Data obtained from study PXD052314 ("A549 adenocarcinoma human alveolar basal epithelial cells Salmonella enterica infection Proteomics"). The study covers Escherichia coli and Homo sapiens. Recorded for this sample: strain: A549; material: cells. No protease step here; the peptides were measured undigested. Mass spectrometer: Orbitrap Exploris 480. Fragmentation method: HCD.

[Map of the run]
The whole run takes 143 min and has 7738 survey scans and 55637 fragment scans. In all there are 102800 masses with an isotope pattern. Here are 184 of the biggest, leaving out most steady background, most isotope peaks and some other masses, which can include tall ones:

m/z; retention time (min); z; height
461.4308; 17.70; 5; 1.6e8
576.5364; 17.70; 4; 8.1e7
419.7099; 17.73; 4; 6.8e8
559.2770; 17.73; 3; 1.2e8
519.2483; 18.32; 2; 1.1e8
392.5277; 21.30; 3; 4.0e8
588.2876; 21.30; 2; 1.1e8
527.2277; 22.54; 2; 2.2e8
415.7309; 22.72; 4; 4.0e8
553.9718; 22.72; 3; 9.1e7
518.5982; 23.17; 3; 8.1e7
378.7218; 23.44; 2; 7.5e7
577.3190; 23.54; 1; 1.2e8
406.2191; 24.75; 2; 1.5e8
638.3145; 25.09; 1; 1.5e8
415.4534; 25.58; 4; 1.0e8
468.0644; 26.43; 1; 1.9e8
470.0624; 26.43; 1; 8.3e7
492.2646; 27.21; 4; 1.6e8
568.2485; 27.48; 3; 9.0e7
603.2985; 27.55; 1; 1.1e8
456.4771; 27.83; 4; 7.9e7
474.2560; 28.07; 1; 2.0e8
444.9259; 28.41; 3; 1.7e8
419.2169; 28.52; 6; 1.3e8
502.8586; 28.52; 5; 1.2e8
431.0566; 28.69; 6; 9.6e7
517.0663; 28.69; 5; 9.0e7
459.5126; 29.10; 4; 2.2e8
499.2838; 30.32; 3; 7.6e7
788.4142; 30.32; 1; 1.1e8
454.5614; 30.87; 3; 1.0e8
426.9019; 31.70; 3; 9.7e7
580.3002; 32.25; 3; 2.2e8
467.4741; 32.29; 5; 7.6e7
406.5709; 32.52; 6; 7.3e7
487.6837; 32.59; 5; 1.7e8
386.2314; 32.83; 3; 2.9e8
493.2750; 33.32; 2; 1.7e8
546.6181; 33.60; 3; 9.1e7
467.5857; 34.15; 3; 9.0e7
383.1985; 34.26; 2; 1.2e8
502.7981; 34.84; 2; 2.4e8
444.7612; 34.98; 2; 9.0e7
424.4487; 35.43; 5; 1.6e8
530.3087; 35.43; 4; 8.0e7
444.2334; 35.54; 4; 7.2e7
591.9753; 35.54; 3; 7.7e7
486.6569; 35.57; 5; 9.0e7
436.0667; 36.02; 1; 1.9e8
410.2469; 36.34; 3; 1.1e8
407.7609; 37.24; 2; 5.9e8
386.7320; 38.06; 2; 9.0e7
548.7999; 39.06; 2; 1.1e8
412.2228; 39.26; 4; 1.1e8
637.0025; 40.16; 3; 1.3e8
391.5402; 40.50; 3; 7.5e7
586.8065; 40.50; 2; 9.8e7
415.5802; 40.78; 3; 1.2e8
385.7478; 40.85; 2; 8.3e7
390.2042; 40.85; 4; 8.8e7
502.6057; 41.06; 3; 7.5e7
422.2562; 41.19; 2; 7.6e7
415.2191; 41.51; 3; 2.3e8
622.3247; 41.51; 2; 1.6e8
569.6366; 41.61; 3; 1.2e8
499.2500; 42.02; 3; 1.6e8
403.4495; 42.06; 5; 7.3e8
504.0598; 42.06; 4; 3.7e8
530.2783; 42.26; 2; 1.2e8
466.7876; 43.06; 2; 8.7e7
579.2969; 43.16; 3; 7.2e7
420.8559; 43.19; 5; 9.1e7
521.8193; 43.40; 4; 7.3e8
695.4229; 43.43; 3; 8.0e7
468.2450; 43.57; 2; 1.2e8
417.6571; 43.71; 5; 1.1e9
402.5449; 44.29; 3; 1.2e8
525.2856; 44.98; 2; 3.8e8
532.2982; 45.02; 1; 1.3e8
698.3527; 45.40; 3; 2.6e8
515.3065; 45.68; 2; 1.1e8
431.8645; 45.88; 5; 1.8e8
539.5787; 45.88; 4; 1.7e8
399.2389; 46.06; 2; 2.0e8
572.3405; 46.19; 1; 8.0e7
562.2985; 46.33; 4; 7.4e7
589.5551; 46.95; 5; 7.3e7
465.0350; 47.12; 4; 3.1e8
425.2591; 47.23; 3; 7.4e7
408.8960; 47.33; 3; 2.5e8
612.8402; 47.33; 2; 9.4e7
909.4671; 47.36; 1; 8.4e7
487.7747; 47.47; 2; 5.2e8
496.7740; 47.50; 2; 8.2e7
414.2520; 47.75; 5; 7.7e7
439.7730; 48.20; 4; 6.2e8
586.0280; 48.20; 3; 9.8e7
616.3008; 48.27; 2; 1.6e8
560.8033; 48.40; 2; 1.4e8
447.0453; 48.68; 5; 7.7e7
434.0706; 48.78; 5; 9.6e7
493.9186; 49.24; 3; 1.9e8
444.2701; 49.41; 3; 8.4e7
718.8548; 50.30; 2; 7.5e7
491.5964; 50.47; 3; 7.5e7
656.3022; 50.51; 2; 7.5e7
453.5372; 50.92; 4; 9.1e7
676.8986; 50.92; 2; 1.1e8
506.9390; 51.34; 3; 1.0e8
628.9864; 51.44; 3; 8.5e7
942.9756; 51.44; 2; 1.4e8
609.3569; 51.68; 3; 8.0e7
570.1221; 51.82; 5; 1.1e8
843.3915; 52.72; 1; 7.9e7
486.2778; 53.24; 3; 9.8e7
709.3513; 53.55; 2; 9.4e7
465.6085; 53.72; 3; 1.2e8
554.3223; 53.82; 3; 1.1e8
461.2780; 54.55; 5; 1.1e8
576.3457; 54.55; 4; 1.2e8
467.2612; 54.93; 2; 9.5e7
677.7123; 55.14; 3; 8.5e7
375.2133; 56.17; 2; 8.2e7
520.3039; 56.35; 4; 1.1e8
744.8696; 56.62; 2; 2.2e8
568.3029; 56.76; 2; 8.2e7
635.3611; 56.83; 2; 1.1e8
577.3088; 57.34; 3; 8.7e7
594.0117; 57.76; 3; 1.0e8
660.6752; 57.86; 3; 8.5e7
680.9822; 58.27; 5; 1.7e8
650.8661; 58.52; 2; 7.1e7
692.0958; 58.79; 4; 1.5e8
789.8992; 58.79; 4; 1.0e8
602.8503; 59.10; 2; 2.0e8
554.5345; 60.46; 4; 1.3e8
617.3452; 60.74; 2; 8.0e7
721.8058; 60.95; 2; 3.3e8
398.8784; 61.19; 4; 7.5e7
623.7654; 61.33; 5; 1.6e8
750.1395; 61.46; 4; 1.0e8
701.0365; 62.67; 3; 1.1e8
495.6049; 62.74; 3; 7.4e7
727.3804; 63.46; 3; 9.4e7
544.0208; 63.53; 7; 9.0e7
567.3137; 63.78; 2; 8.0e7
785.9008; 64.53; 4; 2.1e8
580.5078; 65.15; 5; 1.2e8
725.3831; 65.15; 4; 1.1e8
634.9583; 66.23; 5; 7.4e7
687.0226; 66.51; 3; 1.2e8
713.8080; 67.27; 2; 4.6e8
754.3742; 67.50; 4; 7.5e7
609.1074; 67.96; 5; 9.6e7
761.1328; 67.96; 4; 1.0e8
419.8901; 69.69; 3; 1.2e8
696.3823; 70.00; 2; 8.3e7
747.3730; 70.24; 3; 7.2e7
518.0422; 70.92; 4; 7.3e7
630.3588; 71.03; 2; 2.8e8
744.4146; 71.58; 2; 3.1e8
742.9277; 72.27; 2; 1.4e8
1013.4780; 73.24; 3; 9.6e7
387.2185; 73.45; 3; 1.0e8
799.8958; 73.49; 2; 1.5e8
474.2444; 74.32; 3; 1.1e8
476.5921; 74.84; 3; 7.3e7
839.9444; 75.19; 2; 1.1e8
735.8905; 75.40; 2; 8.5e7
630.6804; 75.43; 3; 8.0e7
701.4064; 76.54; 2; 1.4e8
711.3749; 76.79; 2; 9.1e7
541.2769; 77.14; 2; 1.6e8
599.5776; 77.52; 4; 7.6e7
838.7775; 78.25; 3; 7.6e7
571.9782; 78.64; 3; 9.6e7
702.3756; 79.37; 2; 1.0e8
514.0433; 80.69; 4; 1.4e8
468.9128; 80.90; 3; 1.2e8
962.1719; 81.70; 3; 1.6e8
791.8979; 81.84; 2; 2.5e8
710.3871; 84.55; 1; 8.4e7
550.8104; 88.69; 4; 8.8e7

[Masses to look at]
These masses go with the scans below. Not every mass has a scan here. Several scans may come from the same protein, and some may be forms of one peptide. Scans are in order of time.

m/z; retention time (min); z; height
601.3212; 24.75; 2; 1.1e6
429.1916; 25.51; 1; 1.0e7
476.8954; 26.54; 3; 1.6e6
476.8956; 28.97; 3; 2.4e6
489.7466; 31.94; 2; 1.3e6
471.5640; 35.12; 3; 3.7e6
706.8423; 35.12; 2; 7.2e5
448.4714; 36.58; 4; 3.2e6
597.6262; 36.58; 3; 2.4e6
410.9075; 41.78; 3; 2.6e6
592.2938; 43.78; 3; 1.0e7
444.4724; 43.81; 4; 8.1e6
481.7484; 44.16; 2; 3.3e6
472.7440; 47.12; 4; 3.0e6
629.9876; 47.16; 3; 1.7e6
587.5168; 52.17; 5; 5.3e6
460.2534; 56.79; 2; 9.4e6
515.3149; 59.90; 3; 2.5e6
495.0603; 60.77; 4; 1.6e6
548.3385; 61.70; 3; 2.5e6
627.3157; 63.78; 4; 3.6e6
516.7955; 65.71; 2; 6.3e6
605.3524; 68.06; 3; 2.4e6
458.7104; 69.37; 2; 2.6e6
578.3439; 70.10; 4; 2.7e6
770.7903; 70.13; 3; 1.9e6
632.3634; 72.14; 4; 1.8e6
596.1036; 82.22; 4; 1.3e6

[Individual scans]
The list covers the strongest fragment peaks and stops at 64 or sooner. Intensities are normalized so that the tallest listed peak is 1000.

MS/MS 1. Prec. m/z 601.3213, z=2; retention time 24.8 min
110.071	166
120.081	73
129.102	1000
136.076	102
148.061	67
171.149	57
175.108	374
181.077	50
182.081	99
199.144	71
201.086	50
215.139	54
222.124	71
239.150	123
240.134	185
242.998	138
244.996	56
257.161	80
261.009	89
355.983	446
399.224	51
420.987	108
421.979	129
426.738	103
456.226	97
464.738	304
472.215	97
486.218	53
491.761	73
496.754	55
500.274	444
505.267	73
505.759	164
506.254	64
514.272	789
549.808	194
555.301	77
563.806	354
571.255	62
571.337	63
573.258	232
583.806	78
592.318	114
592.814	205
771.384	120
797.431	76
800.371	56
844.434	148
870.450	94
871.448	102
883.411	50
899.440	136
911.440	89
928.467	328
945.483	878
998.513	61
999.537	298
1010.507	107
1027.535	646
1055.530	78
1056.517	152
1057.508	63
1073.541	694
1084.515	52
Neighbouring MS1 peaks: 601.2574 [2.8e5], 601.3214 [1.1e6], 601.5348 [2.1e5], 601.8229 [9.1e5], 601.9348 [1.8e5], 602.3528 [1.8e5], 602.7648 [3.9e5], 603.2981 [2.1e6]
Fragment matches: y2 = 175.108, y8 = 844.434, y9 = 945.483, y10 = 1073.541, b2 = 257.161, b5 = 571.337, b7 = 797.431, b8 = 928.467, b8^2 = 464.738, b9 = 1027.535, b9^2 = 514.272, b10^2 = 563.806, y10-H2O = 1055.530, y10-NH3 = 1056.517, b2-H2O = 239.150, b2-NH3 = 240.134, b8-NH3 = 911.440, b8-NH3^2 = 456.226, b9-NH3 = 1010.507, b9-H2O^2 = 505.267, b9-NH3^2 = 505.759, a9 = 999.537, p-H2O^2 = 592.318, p-NH3^2 = 592.814, internal VV-CO = 171.149, internal VV = 199.144
Call: KQTGRPEMVVG, 0.99
Source protein: 26S proteasome non-ATPase regulatory subunit 14 (PSMD14, O00487)

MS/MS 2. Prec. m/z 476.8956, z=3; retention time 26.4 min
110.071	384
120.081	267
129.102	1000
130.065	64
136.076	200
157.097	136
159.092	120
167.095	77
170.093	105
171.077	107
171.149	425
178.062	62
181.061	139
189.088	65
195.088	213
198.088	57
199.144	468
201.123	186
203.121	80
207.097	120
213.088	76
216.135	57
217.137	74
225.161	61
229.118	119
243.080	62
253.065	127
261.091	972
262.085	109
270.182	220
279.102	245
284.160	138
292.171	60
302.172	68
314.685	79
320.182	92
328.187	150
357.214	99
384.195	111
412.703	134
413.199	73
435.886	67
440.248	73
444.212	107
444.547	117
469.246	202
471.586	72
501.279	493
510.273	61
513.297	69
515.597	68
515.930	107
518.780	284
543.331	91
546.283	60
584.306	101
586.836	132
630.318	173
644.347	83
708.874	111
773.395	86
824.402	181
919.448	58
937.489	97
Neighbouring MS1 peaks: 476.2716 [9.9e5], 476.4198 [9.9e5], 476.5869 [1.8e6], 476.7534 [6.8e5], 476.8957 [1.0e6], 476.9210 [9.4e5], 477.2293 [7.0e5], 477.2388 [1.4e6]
Fragment matches: y4 = 501.279, y5 = 630.318, y6^2 = 384.195, y7 = 824.402, y7^2 = 412.703, y8 = 937.489, y8^2 = 469.246, y9^2 = 518.780, y10^2 = 584.306, b2 = 262.085, y9-NH3^2 = 510.273, b2-CH4SO = 198.088, internal VLG = 270.182, H immonium = 110.071
Call: NM[Oxidation]MVLGHEPRQT, 0.95
Source protein: 26S proteasome non-ATPase regulatory subunit 14 (PSMD14, O00487)

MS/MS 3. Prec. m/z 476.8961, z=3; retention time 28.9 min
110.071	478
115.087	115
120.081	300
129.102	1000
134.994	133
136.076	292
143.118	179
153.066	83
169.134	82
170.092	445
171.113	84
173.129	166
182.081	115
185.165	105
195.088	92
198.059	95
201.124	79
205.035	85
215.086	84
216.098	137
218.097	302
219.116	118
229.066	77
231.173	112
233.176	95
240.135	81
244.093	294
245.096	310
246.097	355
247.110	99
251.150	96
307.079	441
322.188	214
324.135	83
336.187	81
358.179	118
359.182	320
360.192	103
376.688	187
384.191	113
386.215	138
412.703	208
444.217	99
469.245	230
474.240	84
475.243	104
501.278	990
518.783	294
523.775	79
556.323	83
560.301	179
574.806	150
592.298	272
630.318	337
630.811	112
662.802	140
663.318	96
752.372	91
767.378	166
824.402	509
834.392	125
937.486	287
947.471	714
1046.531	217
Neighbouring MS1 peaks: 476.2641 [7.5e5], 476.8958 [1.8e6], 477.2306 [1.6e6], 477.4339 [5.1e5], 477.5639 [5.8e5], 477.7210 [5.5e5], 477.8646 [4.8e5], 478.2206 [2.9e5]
The same precursor as scan 2, but 2 min later. A modification may sit on another residue here, which would move the fragments between the two sites. Shared peaks include scan 2's y4, y5, y6^2, y7, y7^2, y8, y8^2 and y9^2.
Fragment matches: y4 = 501.278, y5 = 630.318, y6 = 767.378, y6^2 = 384.191, y7 = 824.402, y7^2 = 412.703, y8 = 937.486, y8^2 = 469.245, y9^2 = 518.783, y10^2 = 592.298, y3-H2O = 386.215, y10-CH4SO^2 = 560.301, b2-NH3 = 229.066, a2 = 218.097, H immonium = 110.071
Call: NMM[Oxidation]VLGHEPRQT, 0.99
Source protein: 26S proteasome non-ATPase regulatory subunit 14 (PSMD14, O00487)

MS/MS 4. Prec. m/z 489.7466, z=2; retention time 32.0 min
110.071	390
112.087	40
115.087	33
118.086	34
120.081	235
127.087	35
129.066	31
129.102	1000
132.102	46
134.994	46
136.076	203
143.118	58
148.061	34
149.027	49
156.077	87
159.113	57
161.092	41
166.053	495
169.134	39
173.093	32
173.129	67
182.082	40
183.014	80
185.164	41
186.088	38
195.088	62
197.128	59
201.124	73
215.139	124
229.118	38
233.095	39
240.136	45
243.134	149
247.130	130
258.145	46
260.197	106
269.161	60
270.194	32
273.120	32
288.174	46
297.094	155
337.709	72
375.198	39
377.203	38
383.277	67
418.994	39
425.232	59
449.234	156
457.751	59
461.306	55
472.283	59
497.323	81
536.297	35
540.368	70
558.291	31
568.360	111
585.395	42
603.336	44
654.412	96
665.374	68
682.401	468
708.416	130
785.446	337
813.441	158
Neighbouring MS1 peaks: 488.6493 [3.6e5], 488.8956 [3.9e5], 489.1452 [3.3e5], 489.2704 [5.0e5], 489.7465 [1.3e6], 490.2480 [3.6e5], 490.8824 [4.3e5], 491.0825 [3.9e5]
Fragment matches: y1 = 166.053, y2 = 297.094, b2 = 270.194, b3 = 383.277, b4 = 497.323, b5 = 568.360, b6 = 682.401, b7 = 813.441, y2-CH4SO = 233.095, b6-NH3 = 665.374, a7 = 785.446, p-CH4SO^2 = 457.751, R-NH3 immonium = 112.087
Call: RLINANMM[Oxidation], 0.99
Source protein: 26S proteasome non-ATPase regulatory subunit 14 (PSMD14, O00487)

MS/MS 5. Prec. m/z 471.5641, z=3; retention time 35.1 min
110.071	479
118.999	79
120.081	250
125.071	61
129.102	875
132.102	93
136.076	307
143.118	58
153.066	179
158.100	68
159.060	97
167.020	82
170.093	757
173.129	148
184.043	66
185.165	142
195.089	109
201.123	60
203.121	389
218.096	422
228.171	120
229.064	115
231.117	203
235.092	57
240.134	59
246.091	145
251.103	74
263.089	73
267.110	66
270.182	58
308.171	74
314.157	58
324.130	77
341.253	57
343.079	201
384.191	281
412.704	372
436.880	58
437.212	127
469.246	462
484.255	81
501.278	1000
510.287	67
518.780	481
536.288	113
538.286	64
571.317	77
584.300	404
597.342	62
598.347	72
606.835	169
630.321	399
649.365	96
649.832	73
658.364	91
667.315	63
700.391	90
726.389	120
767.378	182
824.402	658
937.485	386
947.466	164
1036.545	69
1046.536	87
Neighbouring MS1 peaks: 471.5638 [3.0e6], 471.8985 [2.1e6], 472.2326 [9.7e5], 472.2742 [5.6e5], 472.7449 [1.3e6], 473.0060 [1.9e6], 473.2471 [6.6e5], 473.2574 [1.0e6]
Compared with scan 2, the neutral mass is about 15.99 Da lighter. The peaks in common include scan 2's y5, y6^2, y7, y7^2, y8, y8^2, y9^2 and y10^2. Moved by the same mass: scan 2's b2 to 246.091.
Fragment matches: y4 = 501.278, y5 = 630.321, y6 = 767.378, y6^2 = 384.191, y7 = 824.402, y7^2 = 412.704, y8 = 937.485, y8^2 = 469.246, y9 = 1036.545, y9^2 = 518.780, y10^2 = 584.300, b2 = 246.091, y4-NH3 = 484.255, b2-NH3 = 229.064, a2 = 218.096, internal GH = 195.089, internal MV-CO = 203.121, internal MV = 231.117, internal MM-CO = 235.092, internal MM = 263.089, internal HE = 267.110, internal VLG = 270.182, internal LGH = 308.171, internal GHE = 324.130, internal LGHE = 437.212, H immonium = 110.071
Call: NMMVLGHEPRQT, 0.99
Source protein: 26S proteasome non-ATPase regulatory subunit 14 (PSMD14, O00487)

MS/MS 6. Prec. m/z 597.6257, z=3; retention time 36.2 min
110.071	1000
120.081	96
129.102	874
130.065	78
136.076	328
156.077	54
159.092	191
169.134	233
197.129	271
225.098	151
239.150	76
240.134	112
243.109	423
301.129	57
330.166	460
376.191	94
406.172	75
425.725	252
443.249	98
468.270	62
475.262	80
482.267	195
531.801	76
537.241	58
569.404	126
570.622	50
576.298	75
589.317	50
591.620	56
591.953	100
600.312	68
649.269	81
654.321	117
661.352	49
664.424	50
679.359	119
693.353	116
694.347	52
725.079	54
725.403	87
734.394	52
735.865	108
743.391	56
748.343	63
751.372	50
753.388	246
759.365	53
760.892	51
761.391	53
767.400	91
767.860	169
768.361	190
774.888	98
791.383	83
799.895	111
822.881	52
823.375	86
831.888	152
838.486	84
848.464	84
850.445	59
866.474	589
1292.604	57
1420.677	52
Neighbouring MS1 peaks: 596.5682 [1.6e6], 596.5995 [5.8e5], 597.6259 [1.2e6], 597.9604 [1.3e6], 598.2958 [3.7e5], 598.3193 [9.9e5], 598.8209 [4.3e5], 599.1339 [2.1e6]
Fragment matches: y2 = 243.109, y3 = 406.172, y5 = 649.269, y6 = 748.343, y13^2 = 767.860, y14^2 = 831.888, b11^2 = 600.312, b12^2 = 693.353, b13^2 = 774.888, y2-H2O = 225.098, y13-CH4SO^2 = 735.865, y14-CH4SO^2 = 799.895, y14-H2O^2 = 822.881, y14-NH3^2 = 823.375, b2-H2O = 239.150, b2-NH3 = 240.134, b2-H2O^2 = 120.081, p-CH4SO^3 = 576.298, p-H2O^3 = 591.620, p-NH3^3 = 591.953, H immonium = 110.071, Y immonium = 136.076, W immonium = 159.092, y13^2 M+1 = 768.361
Call: KQTGRPEM[Oxidation]VVGWYHS, 0.99
Source protein: 26S proteasome non-ATPase regulatory subunit 14 (PSMD14, O00487)

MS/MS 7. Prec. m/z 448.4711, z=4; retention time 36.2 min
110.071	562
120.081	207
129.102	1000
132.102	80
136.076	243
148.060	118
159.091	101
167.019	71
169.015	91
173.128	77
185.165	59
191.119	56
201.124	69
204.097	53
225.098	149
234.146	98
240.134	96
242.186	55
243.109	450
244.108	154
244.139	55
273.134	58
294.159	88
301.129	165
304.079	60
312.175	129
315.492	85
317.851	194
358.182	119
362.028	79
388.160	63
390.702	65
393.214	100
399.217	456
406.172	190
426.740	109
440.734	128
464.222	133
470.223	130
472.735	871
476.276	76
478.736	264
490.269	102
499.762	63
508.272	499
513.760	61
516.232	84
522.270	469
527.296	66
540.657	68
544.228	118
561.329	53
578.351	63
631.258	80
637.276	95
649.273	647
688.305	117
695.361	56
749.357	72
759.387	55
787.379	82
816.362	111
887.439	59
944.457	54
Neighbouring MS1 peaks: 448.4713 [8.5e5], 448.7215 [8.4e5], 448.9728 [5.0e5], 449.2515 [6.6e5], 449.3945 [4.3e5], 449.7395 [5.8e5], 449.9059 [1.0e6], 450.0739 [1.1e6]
The same neutral mass as scan 6, in a different charge state and at about the same time. Shared peaks include scan 6's y2, y3 and y5.
Fragment matches: y2 = 243.109, y3 = 406.172, y5 = 649.273, b7^2 = 399.217, b8 = 944.457, b8^2 = 472.735, b8^3 = 315.492, b9^2 = 522.270, y2-H2O = 225.098, y3-H2O = 388.160, y5-H2O = 631.258, b2-NH3 = 240.134, b2-H2O^2 = 120.081, b7-NH3^2 = 390.702, b8-NH3^2 = 464.222, b9-NH3^2 = 513.760, internal GW = 244.108, internal YH-CO = 273.134, internal YH = 301.129, internal GWYH = 544.228, H immonium = 110.071, Y immonium = 136.076, W immonium = 159.091
Call: KQTGRPEM[Oxidation]VVGWYHS, 0.99
Source protein: 26S proteasome non-ATPase regulatory subunit 14 (PSMD14, O00487)

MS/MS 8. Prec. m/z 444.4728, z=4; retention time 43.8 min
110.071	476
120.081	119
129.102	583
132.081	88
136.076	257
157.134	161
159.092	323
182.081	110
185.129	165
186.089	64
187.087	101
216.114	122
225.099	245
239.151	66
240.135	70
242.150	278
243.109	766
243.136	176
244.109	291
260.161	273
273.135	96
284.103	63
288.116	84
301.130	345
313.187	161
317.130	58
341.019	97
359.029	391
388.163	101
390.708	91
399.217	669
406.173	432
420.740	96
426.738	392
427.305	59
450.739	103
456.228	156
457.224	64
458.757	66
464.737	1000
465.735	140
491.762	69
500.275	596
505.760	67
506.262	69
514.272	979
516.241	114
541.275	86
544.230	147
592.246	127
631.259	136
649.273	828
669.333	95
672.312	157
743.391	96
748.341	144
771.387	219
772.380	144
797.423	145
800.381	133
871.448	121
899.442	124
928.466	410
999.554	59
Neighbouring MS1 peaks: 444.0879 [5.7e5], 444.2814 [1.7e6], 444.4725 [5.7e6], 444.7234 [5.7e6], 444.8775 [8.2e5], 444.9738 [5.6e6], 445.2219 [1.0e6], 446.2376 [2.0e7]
Relative to scan 6, this peptide measures about 15.99 Da lighter. Recurring here: scan 6's y2, y3, y5 and y6.
Fragment matches: y2 = 243.109, y3 = 406.173, y4 = 592.246, y5 = 649.273, y6 = 748.341, b7 = 797.423, b7^2 = 399.217, b8 = 928.466, b8^2 = 464.737, b9^2 = 514.272, y2-H2O = 225.099, y3-H2O = 388.163, y5-H2O = 631.259, y11-NH3^2 = 672.312, b2-H2O = 239.151, b2-NH3 = 240.135, b2-H2O^2 = 120.081, b7-NH3^2 = 390.708, b8-NH3^2 = 456.228, b9-NH3^2 = 505.760, internal GW-CO = 216.114, internal GW = 244.109, internal YH-CO = 273.135, internal YH = 301.130, internal GWYH = 544.230, H immonium = 110.071, Y immonium = 136.076, W immonium = 159.092, b9-NH3^2 M+1 = 506.262
Call: KQTGRPEMVVGWYHS, 0.99
Source protein: 26S proteasome non-ATPase regulatory subunit 14 (PSMD14, O00487)

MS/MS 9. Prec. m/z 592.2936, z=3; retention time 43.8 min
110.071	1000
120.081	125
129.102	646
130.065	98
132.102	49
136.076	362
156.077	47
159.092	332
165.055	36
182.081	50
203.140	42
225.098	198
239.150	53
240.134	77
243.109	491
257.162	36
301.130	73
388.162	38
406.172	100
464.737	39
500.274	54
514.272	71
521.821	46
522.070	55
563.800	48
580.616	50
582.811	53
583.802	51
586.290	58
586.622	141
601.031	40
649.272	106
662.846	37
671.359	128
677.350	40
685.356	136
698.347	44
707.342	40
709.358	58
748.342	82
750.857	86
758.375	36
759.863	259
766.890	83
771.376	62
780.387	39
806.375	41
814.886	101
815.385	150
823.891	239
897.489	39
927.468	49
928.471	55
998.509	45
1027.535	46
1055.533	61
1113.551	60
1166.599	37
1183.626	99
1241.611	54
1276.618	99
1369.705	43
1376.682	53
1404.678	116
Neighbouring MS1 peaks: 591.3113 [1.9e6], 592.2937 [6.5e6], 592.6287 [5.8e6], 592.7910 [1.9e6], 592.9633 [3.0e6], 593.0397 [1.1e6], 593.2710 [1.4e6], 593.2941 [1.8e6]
Same neutral mass as scan 8, at another charge and at about the same time. Recurring here: that scan's b8, b8^2, b9^2, y2, y3, y5 and y6.
Fragment matches: y2 = 243.109, y3 = 406.172, y5 = 649.272, y6 = 748.342, y13^2 = 759.863, y14^2 = 823.891, b2 = 257.162, b8 = 928.471, b8^2 = 464.737, b9 = 1027.535, b9^2 = 514.272, b10^2 = 563.800, b11 = 1183.626, b12 = 1369.705, b12^2 = 685.356, b13^2 = 766.890, y2-H2O = 225.098, y3-H2O = 388.162, y13-H2O^2 = 750.857, y14-H2O^2 = 814.886, y14-NH3^2 = 815.385, b2-H2O = 239.150, b2-NH3 = 240.134, b2-H2O^2 = 120.081, b11-NH3 = 1166.599, b11-NH3^2 = 583.802, b13-NH3^2 = 758.375, p-H2O^3 = 586.290, p-NH3^3 = 586.622, internal YH = 301.130, H immonium = 110.071, Y immonium = 136.076, W immonium = 159.092
Call: KQTGRPEMVVGWYHS, 0.99
Source protein: 26S proteasome non-ATPase regulatory subunit 14 (PSMD14, O00487)

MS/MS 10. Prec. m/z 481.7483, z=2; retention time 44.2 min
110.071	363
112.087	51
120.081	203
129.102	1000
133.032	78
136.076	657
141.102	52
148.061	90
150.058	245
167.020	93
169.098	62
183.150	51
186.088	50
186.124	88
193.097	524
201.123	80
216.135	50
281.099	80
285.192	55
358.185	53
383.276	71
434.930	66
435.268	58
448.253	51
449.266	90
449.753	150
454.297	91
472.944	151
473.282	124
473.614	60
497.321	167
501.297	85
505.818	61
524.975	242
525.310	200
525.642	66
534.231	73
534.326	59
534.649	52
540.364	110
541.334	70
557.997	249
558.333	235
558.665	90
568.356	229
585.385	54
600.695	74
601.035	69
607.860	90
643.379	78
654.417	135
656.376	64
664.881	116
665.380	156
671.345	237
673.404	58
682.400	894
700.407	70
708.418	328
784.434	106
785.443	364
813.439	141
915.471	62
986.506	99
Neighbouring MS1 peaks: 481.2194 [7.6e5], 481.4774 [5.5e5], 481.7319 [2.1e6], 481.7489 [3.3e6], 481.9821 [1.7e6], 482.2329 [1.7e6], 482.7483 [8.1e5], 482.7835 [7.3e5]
Compared with scan 4, this peptide measures about 16.00 Da lighter. The peaks in common include that scan's b3, b4, b5, b6 and b7. Moved by the same mass: scan 4's y1 to 150.058, y2 to 281.099.
Fragment matches: y1 = 150.058, y2 = 281.099, b3 = 383.276, b4 = 497.321, b5 = 568.356, b6 = 682.400, b7 = 813.439, a5 = 540.364, a7 = 785.443, R-NH3 immonium = 112.087
Call: RLINANMM, 0.99
Source protein: 26S proteasome non-ATPase regulatory subunit 14 (PSMD14, O00487)

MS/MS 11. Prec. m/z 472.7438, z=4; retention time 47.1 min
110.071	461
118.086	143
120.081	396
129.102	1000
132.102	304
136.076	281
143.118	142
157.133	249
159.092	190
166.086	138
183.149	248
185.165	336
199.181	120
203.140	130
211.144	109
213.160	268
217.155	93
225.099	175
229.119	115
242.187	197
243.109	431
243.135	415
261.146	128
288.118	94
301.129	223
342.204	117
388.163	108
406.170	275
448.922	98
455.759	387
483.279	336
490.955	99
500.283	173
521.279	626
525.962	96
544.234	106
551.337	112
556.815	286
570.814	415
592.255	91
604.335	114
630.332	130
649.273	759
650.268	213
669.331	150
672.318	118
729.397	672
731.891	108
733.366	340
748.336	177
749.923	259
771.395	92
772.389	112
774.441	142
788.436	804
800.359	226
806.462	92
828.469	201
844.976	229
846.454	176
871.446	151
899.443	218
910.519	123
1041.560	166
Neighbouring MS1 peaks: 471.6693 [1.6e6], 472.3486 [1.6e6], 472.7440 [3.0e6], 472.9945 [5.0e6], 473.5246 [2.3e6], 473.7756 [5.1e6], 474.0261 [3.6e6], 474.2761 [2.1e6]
Relative to scan 8, this peptide measures about 113.08 Da heavier. The peaks in common include that scan's y2, y3, y4, y5 and y6. Shifted by that mass, divided by the ion's charge: that scan's b7 to 910.519 (b8 here), b7^2 to 455.759 (b8^2 here), b8 to 1041.560 (b9 here), b8^2 to 521.279 (b9^2 here), b9^2 to 570.814 (b10^2 here).
Fragment matches: y2 = 243.109, y3 = 406.170, y4 = 592.255, y5 = 649.273, y6 = 748.336, b2 = 242.187, b8 = 910.519, b8^2 = 455.759, b9 = 1041.560, b9^2 = 521.279, b10^2 = 570.814, y2-H2O = 225.099, y3-H2O = 388.163, y11-NH3^2 = 672.318, internal GWYH = 544.234, H immonium = 110.071, Y immonium = 136.076, W immonium = 159.092
Call: LKQTGRPEMVVGWYHS, 0.99
Source protein: 26S proteasome non-ATPase regulatory subunit 14 (PSMD14, O00487)

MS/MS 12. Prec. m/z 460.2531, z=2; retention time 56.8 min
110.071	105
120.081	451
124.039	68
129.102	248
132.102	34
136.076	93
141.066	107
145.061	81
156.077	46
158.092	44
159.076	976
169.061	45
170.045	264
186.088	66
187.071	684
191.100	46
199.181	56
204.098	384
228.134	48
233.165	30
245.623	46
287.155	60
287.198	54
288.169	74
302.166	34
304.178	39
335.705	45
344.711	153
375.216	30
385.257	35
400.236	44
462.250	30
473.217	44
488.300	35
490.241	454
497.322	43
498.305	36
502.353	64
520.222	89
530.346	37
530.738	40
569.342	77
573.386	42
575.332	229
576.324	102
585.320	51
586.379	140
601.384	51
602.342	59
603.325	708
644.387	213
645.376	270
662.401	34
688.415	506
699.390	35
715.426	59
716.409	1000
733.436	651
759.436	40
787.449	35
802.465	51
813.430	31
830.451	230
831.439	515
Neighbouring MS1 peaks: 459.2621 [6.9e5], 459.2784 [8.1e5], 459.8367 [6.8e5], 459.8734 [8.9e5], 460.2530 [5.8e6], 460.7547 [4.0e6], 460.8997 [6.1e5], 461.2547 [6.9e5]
Fragment matches: y2 = 204.098, y6 = 733.436, b2 = 187.071, b4 = 490.241, b4^2 = 245.623, b5 = 603.325, b5^2 = 302.166, b6 = 716.409, b7 = 830.451, y2-H2O = 186.088, y5-NH3 = 569.342, y7-NH3 = 787.449, b2-H2O = 169.061, b4-NH3 = 473.217, b5-H2O = 585.320, b7-NH3 = 813.430, a2 = 159.076, a5 = 575.332, a6 = 688.415, internal IN = 228.134, internal FR = 304.178, internal AFR = 375.216, internal AFRL = 488.300, internal RLIN = 497.322, internal FRLI = 530.346, F immonium = 120.081
Call: DAFRLINA, 0.98
Source protein: 26S proteasome non-ATPase regulatory subunit 14 (PSMD14, O00487)

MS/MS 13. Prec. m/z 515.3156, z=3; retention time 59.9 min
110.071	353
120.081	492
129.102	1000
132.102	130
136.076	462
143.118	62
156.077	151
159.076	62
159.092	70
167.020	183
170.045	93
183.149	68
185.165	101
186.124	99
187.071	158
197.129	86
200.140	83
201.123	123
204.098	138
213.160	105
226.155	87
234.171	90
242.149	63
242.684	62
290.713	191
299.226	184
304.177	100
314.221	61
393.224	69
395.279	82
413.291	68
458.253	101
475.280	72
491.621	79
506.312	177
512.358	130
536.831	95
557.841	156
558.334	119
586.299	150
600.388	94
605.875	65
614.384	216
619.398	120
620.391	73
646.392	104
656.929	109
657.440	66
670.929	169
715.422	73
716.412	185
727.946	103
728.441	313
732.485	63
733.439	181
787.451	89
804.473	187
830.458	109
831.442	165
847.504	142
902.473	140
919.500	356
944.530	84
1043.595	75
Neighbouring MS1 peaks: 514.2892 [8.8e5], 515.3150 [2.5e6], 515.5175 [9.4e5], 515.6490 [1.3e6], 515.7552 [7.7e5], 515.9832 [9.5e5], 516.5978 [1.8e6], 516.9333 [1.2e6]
Relative to scan 12, this peptide measures about 624.43 Da heavier. The peaks in common include scan 12's y2 and y6. Moved by the same mass, divided by the ion's charge: scan 12's b4^2 to 557.841 (b10^2 here), b5^2 to 614.384 (b11^2 here).
Fragment matches: y2 = 204.098, y6 = 733.439, y7 = 804.473, y8 = 919.500, b2 = 186.124, b3 = 314.221, b4 = 413.291, b5 = 512.358, b10^2 = 557.841, b11^2 = 614.384, b12^2 = 670.929, b13^2 = 727.946, y2-NH3 = 187.071, y6-NH3 = 716.412, y7-NH3 = 787.451, y8-NH3 = 902.473, b4-H2O = 395.279, b11-NH3^2 = 605.875, F immonium = 120.081
Call: KGKVVIDAFRLINA, 0.99
Source protein: 26S proteasome non-ATPase regulatory subunit 14 (PSMD14, O00487)

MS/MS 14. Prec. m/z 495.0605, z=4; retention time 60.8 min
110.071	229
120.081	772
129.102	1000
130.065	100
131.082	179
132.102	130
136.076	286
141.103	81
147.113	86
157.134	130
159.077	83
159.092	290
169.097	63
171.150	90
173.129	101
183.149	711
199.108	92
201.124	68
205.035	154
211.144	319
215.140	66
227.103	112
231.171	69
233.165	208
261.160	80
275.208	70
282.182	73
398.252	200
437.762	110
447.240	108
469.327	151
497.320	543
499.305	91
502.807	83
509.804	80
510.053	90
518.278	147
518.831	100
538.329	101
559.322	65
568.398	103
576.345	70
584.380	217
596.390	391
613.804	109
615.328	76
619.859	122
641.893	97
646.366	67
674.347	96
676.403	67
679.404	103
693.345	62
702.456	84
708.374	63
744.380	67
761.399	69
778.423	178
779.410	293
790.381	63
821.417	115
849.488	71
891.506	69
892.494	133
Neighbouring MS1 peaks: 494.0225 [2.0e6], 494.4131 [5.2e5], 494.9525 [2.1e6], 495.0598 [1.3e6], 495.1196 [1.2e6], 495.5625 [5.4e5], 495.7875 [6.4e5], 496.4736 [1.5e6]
Fragment matches: y1 = 132.102, y2 = 231.171, y11^2 = 584.380, y12^2 = 641.893, b4 = 398.252, b5 = 497.320, b6 = 596.390, a5 = 469.327, a6 = 568.398
Call: RAVAVVVDPIQSVKGKVVI, 0.90
Source protein: 26S proteasome non-ATPase regulatory subunit 14 (PSMD14, O00487)

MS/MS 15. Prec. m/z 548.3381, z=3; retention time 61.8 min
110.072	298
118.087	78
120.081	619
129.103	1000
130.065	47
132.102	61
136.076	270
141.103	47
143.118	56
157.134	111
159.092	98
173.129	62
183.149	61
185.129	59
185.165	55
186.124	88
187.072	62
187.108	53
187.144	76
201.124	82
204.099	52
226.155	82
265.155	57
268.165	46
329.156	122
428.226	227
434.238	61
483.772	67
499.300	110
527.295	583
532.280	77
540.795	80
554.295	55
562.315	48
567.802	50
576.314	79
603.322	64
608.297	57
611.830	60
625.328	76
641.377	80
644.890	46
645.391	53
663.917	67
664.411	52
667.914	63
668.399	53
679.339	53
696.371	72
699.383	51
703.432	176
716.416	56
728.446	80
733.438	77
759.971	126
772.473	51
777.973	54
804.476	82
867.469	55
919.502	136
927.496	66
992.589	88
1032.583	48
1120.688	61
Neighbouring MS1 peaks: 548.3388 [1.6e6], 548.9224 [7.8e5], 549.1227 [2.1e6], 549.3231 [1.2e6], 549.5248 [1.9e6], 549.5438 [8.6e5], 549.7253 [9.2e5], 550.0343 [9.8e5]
Against scan 13, the neutral mass is about 99.07 Da heavier. The peaks in common include scan 13's y2, y6, y7 and y8. Shifted by that mass, divided by the ion's charge: scan 13's b11^2 to 663.917 (b12^2 here).
Fragment matches: y2 = 204.099, y6 = 733.438, y7 = 804.476, y8 = 919.502, y9 = 1032.583, y14^2 = 772.473, b12^2 = 663.917, y2-NH3 = 187.072, y6-NH3 = 716.416, b3-NH3 = 268.165, F immonium = 120.081
Call: VKGKVVIDAFRLINA, 0.99
Source protein: 26S proteasome non-ATPase regulatory subunit 14 (PSMD14, O00487)

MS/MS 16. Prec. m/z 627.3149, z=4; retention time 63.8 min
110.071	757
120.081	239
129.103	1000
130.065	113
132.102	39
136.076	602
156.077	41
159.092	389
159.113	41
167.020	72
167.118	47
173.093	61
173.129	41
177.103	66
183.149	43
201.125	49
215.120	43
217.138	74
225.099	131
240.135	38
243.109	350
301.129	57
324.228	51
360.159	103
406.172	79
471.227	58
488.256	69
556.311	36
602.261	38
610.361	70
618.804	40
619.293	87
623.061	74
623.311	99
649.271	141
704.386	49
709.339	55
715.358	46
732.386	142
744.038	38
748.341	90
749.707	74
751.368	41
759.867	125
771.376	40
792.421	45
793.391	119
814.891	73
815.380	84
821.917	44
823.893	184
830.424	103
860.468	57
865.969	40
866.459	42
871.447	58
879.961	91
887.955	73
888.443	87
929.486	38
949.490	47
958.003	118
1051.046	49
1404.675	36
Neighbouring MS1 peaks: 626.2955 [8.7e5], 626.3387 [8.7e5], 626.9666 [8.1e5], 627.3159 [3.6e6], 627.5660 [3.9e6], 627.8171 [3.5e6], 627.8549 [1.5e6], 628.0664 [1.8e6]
Against scan 11, this peptide measures about 618.28 Da heavier. Shared peaks include scan 11's y2, y3, y5 and y6. Moved by the same mass, divided by the ion's charge: scan 11's b2 to 860.468 (b7 here), b9^2 to 830.424 (b14^2 here), b10^2 to 879.961 (b15^2 here).
Fragment matches: y2 = 243.109, y3 = 406.172, y5 = 649.271, y6 = 748.341, y12^2 = 709.339, y13^2 = 759.867, y14^2 = 823.893, y15^2 = 887.955, y19^3 = 749.707, y20^3 = 793.391, b4 = 488.256, b5 = 619.293, b6 = 732.386, b7 = 860.468, b14^2 = 830.424, b15^2 = 879.961, b16^2 = 929.486, b17^2 = 958.003, b18^2 = 1051.046, y2-H2O = 225.099, y14-H2O^2 = 814.891, y14-NH3^2 = 815.380, b4-NH3 = 471.227, b5-NH3 = 602.261, b6-NH3 = 715.358, b14-NH3^2 = 821.917, b15-NH3^2 = 871.447, b17-NH3^2 = 949.490, a6 = 704.386, p-NH3^4 = 623.061, internal YH = 301.129, internal MLD = 360.159, H immonium = 110.071, Y immonium = 136.076, W immonium = 159.092, p-NH3^4 M+1 = 623.311
Call: KMLDMLKQTGRPEMVVGWYHS, 0.99
Source protein: 26S proteasome non-ATPase regulatory subunit 14 (PSMD14, O00487)

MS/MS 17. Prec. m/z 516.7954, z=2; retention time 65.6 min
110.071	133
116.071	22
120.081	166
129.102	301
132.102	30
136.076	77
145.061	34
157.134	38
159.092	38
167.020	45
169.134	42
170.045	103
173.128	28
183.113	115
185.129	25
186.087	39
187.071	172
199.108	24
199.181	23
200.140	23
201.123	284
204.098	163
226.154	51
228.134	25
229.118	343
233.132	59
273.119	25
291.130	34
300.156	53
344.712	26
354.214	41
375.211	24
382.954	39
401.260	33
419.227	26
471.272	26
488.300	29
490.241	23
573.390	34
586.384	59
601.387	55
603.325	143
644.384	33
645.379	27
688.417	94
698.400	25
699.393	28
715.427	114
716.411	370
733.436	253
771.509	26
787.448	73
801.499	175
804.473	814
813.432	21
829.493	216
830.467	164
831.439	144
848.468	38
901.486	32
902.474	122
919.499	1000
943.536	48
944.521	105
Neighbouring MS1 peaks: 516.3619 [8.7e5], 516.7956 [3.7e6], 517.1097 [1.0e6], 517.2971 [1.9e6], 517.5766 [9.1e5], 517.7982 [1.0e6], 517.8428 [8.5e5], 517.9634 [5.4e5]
Against scan 12, the neutral mass is about 113.08 Da heavier. Recurring here: scan 12's y2 and y6. Shifted by that mass: scan 12's b2 to 300.156 (b3 here), b4 to 603.325 (b5 here), b5 to 716.411 (b6 here), b6 to 829.493 (b7 here), b7 to 943.536 (b8 here).
Fragment matches: y2 = 204.098, y6 = 733.436, y7 = 804.473, y8 = 919.499, b2 = 229.118, b3 = 300.156, b5 = 603.325, b6 = 716.411, b7 = 829.493, b8 = 943.536, y2-H2O = 186.087, y2-NH3 = 187.071, y7-NH3 = 787.448, y8-H2O = 901.486, y8-NH3 = 902.474, b6-H2O = 698.400, a2 = 201.123, a6 = 688.417, a7 = 801.499, internal IN-CO = 200.140, internal IN = 228.134, internal AFR = 375.211, internal AFRL = 488.300, internal DAFR = 490.241, F immonium = 120.081
Call: IDAFRLINA, 0.99
Source protein: 26S proteasome non-ATPase regulatory subunit 14 (PSMD14, O00487)

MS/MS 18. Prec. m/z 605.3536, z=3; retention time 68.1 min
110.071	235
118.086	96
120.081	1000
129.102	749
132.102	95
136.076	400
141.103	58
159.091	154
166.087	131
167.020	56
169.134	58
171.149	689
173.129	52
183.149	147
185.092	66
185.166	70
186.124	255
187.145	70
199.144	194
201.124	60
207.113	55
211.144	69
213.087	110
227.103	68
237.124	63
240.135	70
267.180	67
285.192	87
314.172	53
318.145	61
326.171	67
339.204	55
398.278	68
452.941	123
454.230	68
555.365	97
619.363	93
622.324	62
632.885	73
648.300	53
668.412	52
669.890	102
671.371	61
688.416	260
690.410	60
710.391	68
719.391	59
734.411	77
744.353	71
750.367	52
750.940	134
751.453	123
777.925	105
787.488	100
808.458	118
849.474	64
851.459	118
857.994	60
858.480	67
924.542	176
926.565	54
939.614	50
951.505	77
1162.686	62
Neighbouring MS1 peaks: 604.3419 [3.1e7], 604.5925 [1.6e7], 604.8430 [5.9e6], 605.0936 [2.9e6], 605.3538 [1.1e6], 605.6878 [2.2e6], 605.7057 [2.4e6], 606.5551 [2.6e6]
Fragment matches: y1 = 166.087, y2 = 237.124, y11 = 1162.686, y14^2 = 750.940, y15^2 = 808.458, y16^2 = 857.994, b2 = 199.144, b3 = 314.172, y16-NH3^2 = 849.474, a2 = 171.149, internal VKG = 285.192, internal DPI = 326.171, internal PIQ = 339.204, internal DPIQ = 454.230, F immonium = 120.081
Call: VVDPIQSVKGKVVIDAF, 0.90
Source protein: 26S proteasome non-ATPase regulatory subunit 14 (PSMD14, O00487)

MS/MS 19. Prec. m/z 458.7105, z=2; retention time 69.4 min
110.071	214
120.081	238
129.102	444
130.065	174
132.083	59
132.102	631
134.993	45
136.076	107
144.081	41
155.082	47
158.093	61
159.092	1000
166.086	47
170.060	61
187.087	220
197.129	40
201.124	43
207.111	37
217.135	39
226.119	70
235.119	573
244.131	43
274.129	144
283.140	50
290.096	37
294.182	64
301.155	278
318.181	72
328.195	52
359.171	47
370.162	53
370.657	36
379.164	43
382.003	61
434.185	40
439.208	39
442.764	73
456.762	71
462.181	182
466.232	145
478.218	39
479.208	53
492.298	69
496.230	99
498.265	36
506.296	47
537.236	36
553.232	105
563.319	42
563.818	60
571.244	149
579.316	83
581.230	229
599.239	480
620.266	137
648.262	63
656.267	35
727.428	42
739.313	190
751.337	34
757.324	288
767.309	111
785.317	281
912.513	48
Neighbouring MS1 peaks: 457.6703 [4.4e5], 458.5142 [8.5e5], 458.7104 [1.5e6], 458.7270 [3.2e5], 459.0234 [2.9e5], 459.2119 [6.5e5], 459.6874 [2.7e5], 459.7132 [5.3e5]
Fragment matches: y1 = 132.102, y2 = 318.181, b2 = 235.119, b4 = 439.208, b5 = 496.230, b6 = 599.239, b7 = 785.317, b3-H2O = 274.129, b6-H2O = 581.230, b7-H2O = 767.309, a6 = 571.244, a7 = 757.324, internal PG = 155.082, internal CW = 290.096, internal PGFG = 359.171, internal PGFGC = 462.181, internal PGFGCW = 648.262, H immonium = 110.071, F immonium = 120.081, W immonium = 159.092
Call: HPGFGCWL, 0.99
Source protein: 26S proteasome non-ATPase regulatory subunit 14 (PSMD14, O00487)

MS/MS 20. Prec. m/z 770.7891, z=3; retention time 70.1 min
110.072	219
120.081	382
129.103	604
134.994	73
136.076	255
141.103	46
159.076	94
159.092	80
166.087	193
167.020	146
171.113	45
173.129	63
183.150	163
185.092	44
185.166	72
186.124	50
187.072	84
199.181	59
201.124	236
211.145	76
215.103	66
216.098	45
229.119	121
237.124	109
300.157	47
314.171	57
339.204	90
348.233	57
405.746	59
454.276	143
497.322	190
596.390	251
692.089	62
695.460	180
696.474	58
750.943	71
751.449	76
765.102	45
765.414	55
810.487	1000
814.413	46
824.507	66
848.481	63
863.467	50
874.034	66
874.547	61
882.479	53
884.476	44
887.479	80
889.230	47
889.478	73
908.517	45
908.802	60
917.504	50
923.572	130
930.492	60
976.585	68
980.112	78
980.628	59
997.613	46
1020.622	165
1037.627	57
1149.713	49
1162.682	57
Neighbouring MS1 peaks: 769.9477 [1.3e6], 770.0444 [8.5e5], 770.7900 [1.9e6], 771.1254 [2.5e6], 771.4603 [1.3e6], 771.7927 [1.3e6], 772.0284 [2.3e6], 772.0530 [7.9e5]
Relative to scan 14, the neutral mass is about 333.13 Da heavier. Shared peaks include scan 14's b5 and b6. Moved by the same mass, divided by the ion's charge: scan 14's y11^2 to 750.943 (y14^2 here).
Fragment matches: y1 = 166.087, y2 = 237.124, y8 = 848.481, y9 = 976.585, y11 = 1162.682, y14^2 = 750.943, b5 = 497.322, b6 = 596.390, b7 = 695.460, b7^2 = 348.233, b8 = 810.487, b8^2 = 405.746, b9^2 = 454.276, b10 = 1020.622, b16^2 = 824.507, b17^2 = 874.034, b18^2 = 923.572, b19^2 = 980.112, b20^2 = 1037.627, b15-H2O^2 = 751.449, internal DA-CO = 159.076, internal AV = 171.113, internal PI-CO = 183.150, internal KG = 186.124, internal DA = 187.072, internal ID-CO = 201.124, internal PI = 211.145, internal VD = 215.103, internal QS = 216.098, internal ID = 229.119, internal IDA = 300.157, internal VVD = 314.171, internal PIQ = 339.204, F immonium = 120.081
Call: RAVAVVVDPIQSVKGKVVIDAF, 0.99
Source protein: 26S proteasome non-ATPase regulatory subunit 14 (PSMD14, O00487)

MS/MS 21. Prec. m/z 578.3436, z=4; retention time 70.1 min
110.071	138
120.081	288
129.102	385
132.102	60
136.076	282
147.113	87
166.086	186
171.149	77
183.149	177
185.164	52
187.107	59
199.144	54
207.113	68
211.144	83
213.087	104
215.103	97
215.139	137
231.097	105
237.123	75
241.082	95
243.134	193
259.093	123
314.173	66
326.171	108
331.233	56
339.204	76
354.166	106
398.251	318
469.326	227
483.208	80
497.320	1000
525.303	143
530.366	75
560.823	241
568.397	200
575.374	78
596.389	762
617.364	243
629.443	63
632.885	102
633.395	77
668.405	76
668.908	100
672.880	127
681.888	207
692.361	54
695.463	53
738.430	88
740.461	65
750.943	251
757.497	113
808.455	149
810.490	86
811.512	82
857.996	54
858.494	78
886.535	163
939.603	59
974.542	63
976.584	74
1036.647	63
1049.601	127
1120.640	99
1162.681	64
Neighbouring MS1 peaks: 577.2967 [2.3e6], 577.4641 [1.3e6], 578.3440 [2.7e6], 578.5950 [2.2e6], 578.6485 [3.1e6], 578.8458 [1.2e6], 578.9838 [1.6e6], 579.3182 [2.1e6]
The same neutral mass as scan 20, in a different charge state and at about the same time. Shared peaks include scan 20's b6, b7, b8, y1, y2, y9, y11 and y14^2.
Fragment matches: y1 = 166.086, y2 = 237.123, y9 = 976.584, y11 = 1162.681, y14^2 = 750.943, y15^2 = 808.455, y16^2 = 857.996, b4 = 398.251, b5 = 497.320, b6 = 596.389, b7 = 695.463, b8 = 810.490, a5 = 469.326, a6 = 568.397, internal VVD = 314.173, internal DPI = 326.171, internal PIQ = 339.204, internal PIQSV = 525.303, F immonium = 120.081, y16^2 M+1 = 858.494
Call: RAVAVVVDPIQSVKGKVVIDAF, 0.90
Source protein: 26S proteasome non-ATPase regulatory subunit 14 (PSMD14, O00487)
Looks chimeric with: EEIELAYEQVAKALK [z=3] - y1 = 147.113, b2 = 259.093, y3 = 331.233, y5 = 530.366, y7 = 757.497, y8 = 886.535, y9 = 1049.601, y10 = 1120.640

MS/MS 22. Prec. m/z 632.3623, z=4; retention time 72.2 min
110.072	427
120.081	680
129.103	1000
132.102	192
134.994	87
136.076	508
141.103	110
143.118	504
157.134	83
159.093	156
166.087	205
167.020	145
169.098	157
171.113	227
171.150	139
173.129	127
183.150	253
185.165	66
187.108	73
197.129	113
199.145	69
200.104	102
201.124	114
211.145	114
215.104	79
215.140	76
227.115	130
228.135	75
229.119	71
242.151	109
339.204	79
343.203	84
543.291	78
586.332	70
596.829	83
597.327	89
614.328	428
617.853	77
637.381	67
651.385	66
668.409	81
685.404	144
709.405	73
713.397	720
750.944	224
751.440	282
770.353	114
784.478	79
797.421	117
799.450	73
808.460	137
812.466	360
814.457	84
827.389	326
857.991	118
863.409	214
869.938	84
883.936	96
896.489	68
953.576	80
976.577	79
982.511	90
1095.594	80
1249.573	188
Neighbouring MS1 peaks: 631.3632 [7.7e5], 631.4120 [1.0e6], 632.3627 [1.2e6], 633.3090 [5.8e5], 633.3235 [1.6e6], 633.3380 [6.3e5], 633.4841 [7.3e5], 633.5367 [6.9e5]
Against scan 20, this peptide measures about 216.07 Da heavier. The peaks in common include that scan's y1, y9 and y14^2. Shifted by that mass: that scan's b5 to 713.397 (b7 here), b6 to 812.466 (b8 here).
Fragment matches: y1 = 166.087, y9 = 976.577, y14^2 = 750.944, y15^2 = 808.460, y16^2 = 857.991, b5 = 543.291, b6 = 614.328, b7 = 713.397, b8 = 812.466, y15-H2O^2 = 799.450, a6 = 586.332, a7 = 685.404, internal AVA = 242.151, internal PIQ = 339.204, F immonium = 120.081, y14^2 M+1 = 751.440
Call: SERAVAVVVDPIQSVKGKVVIDAF, 0.90
Source protein: 26S proteasome non-ATPase regulatory subunit 14 (PSMD14, O00487)

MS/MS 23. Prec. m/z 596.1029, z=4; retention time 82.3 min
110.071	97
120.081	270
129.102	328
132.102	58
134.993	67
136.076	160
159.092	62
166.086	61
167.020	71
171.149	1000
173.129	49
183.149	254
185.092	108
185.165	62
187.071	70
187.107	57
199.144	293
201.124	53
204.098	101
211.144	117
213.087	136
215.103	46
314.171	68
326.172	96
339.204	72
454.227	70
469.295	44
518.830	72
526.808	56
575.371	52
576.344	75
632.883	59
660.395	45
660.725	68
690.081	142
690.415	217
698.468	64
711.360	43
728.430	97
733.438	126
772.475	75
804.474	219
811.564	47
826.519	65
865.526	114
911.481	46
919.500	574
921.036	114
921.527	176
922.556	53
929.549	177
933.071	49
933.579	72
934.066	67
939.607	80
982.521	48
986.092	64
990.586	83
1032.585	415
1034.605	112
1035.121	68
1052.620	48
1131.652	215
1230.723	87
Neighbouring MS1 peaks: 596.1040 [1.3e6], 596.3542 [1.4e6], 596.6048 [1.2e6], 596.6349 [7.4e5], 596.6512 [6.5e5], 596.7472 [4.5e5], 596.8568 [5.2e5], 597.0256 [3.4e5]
Relative to scan 18, this peptide measures about 567.34 Da heavier. Recurring here: that scan's b2 and b3. Shifted by that mass: that scan's y1 to 733.438 (y6 here), y2 to 804.474 (y7 here).
Fragment matches: y2 = 204.098, y6 = 733.438, y7 = 804.474, y8 = 919.500, y9 = 1032.585, y10 = 1131.652, y11 = 1230.723, y14^2 = 772.475, y16^2 = 865.526, y17^2 = 929.549, y18^2 = 986.092, y19^3 = 690.081, y20^3 = 728.430, b2 = 199.144, b3 = 314.171, b11^2 = 576.344, y2-NH3 = 187.071, y17-NH3^2 = 921.036, a2 = 171.149, internal PI-CO = 183.149, internal DP-CO = 185.092, internal SV = 187.107, internal PI = 211.144, internal DP = 213.087, internal VD = 215.103, internal DPI = 326.172, internal PIQ = 339.204, internal DPIQ = 454.227, F immonium = 120.081, y19^3 M+1 = 690.415
Call: VVDPIQSVKGKVVIDAFRLINA, 0.99
Source protein: 26S proteasome non-ATPase regulatory subunit 14 (PSMD14, O00487)

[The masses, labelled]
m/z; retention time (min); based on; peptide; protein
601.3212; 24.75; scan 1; KQTGRPEMVVG; PSMD14
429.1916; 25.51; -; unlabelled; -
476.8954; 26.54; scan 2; NM[Oxidation]MVLGHEPRQT; PSMD14
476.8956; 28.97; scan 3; NMM[Oxidation]VLGHEPRQT; PSMD14
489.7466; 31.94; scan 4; RLINANMM[Oxidation]; PSMD14
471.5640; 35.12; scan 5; NMMVLGHEPRQT; PSMD14
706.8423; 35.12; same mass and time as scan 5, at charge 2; NMMVLGHEPRQT; PSMD14
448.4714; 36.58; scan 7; KQTGRPEM[Oxidation]VVGWYHS; PSMD14
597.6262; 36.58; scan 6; KQTGRPEM[Oxidation]VVGWYHS; PSMD14
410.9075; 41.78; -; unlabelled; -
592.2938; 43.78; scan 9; KQTGRPEMVVGWYHS; PSMD14
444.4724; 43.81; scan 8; KQTGRPEMVVGWYHS; PSMD14
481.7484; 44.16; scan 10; RLINANMM; PSMD14
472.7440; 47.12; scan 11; LKQTGRPEMVVGWYHS; PSMD14
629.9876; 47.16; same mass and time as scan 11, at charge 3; LKQTGRPEMVVGWYHS; PSMD14
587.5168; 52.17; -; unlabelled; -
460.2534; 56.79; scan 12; DAFRLINA; PSMD14
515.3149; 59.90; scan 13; KGKVVIDAFRLINA; PSMD14
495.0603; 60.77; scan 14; RAVAVVVDPIQSVKGKVVI; PSMD14
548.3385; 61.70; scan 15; VKGKVVIDAFRLINA; PSMD14
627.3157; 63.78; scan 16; KMLDMLKQTGRPEMVVGWYHS; PSMD14
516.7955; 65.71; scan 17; IDAFRLINA; PSMD14
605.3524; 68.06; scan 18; VVDPIQSVKGKVVIDAF; PSMD14
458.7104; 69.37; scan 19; HPGFGCWL; PSMD14
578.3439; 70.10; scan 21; RAVAVVVDPIQSVKGKVVIDAF; PSMD14
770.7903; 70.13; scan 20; RAVAVVVDPIQSVKGKVVIDAF; PSMD14
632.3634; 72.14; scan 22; SERAVAVVVDPIQSVKGKVVIDAF; PSMD14
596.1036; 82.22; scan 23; VVDPIQSVKGKVVIDAFRLINA; PSMD14

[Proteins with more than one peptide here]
- Scans 1, 2, 3, 4, 5, 6, 7, 8, 9, 10, 11, 12, 13, 14, 15, 16, 17, 18, 19, 20, 21, 22 and 23: 16 peptides of 26S proteasome non-ATPase regulatory subunit 14 (PSMD14, O00487). These scans cover residues 94-122 and 137-177 of its 310 residues.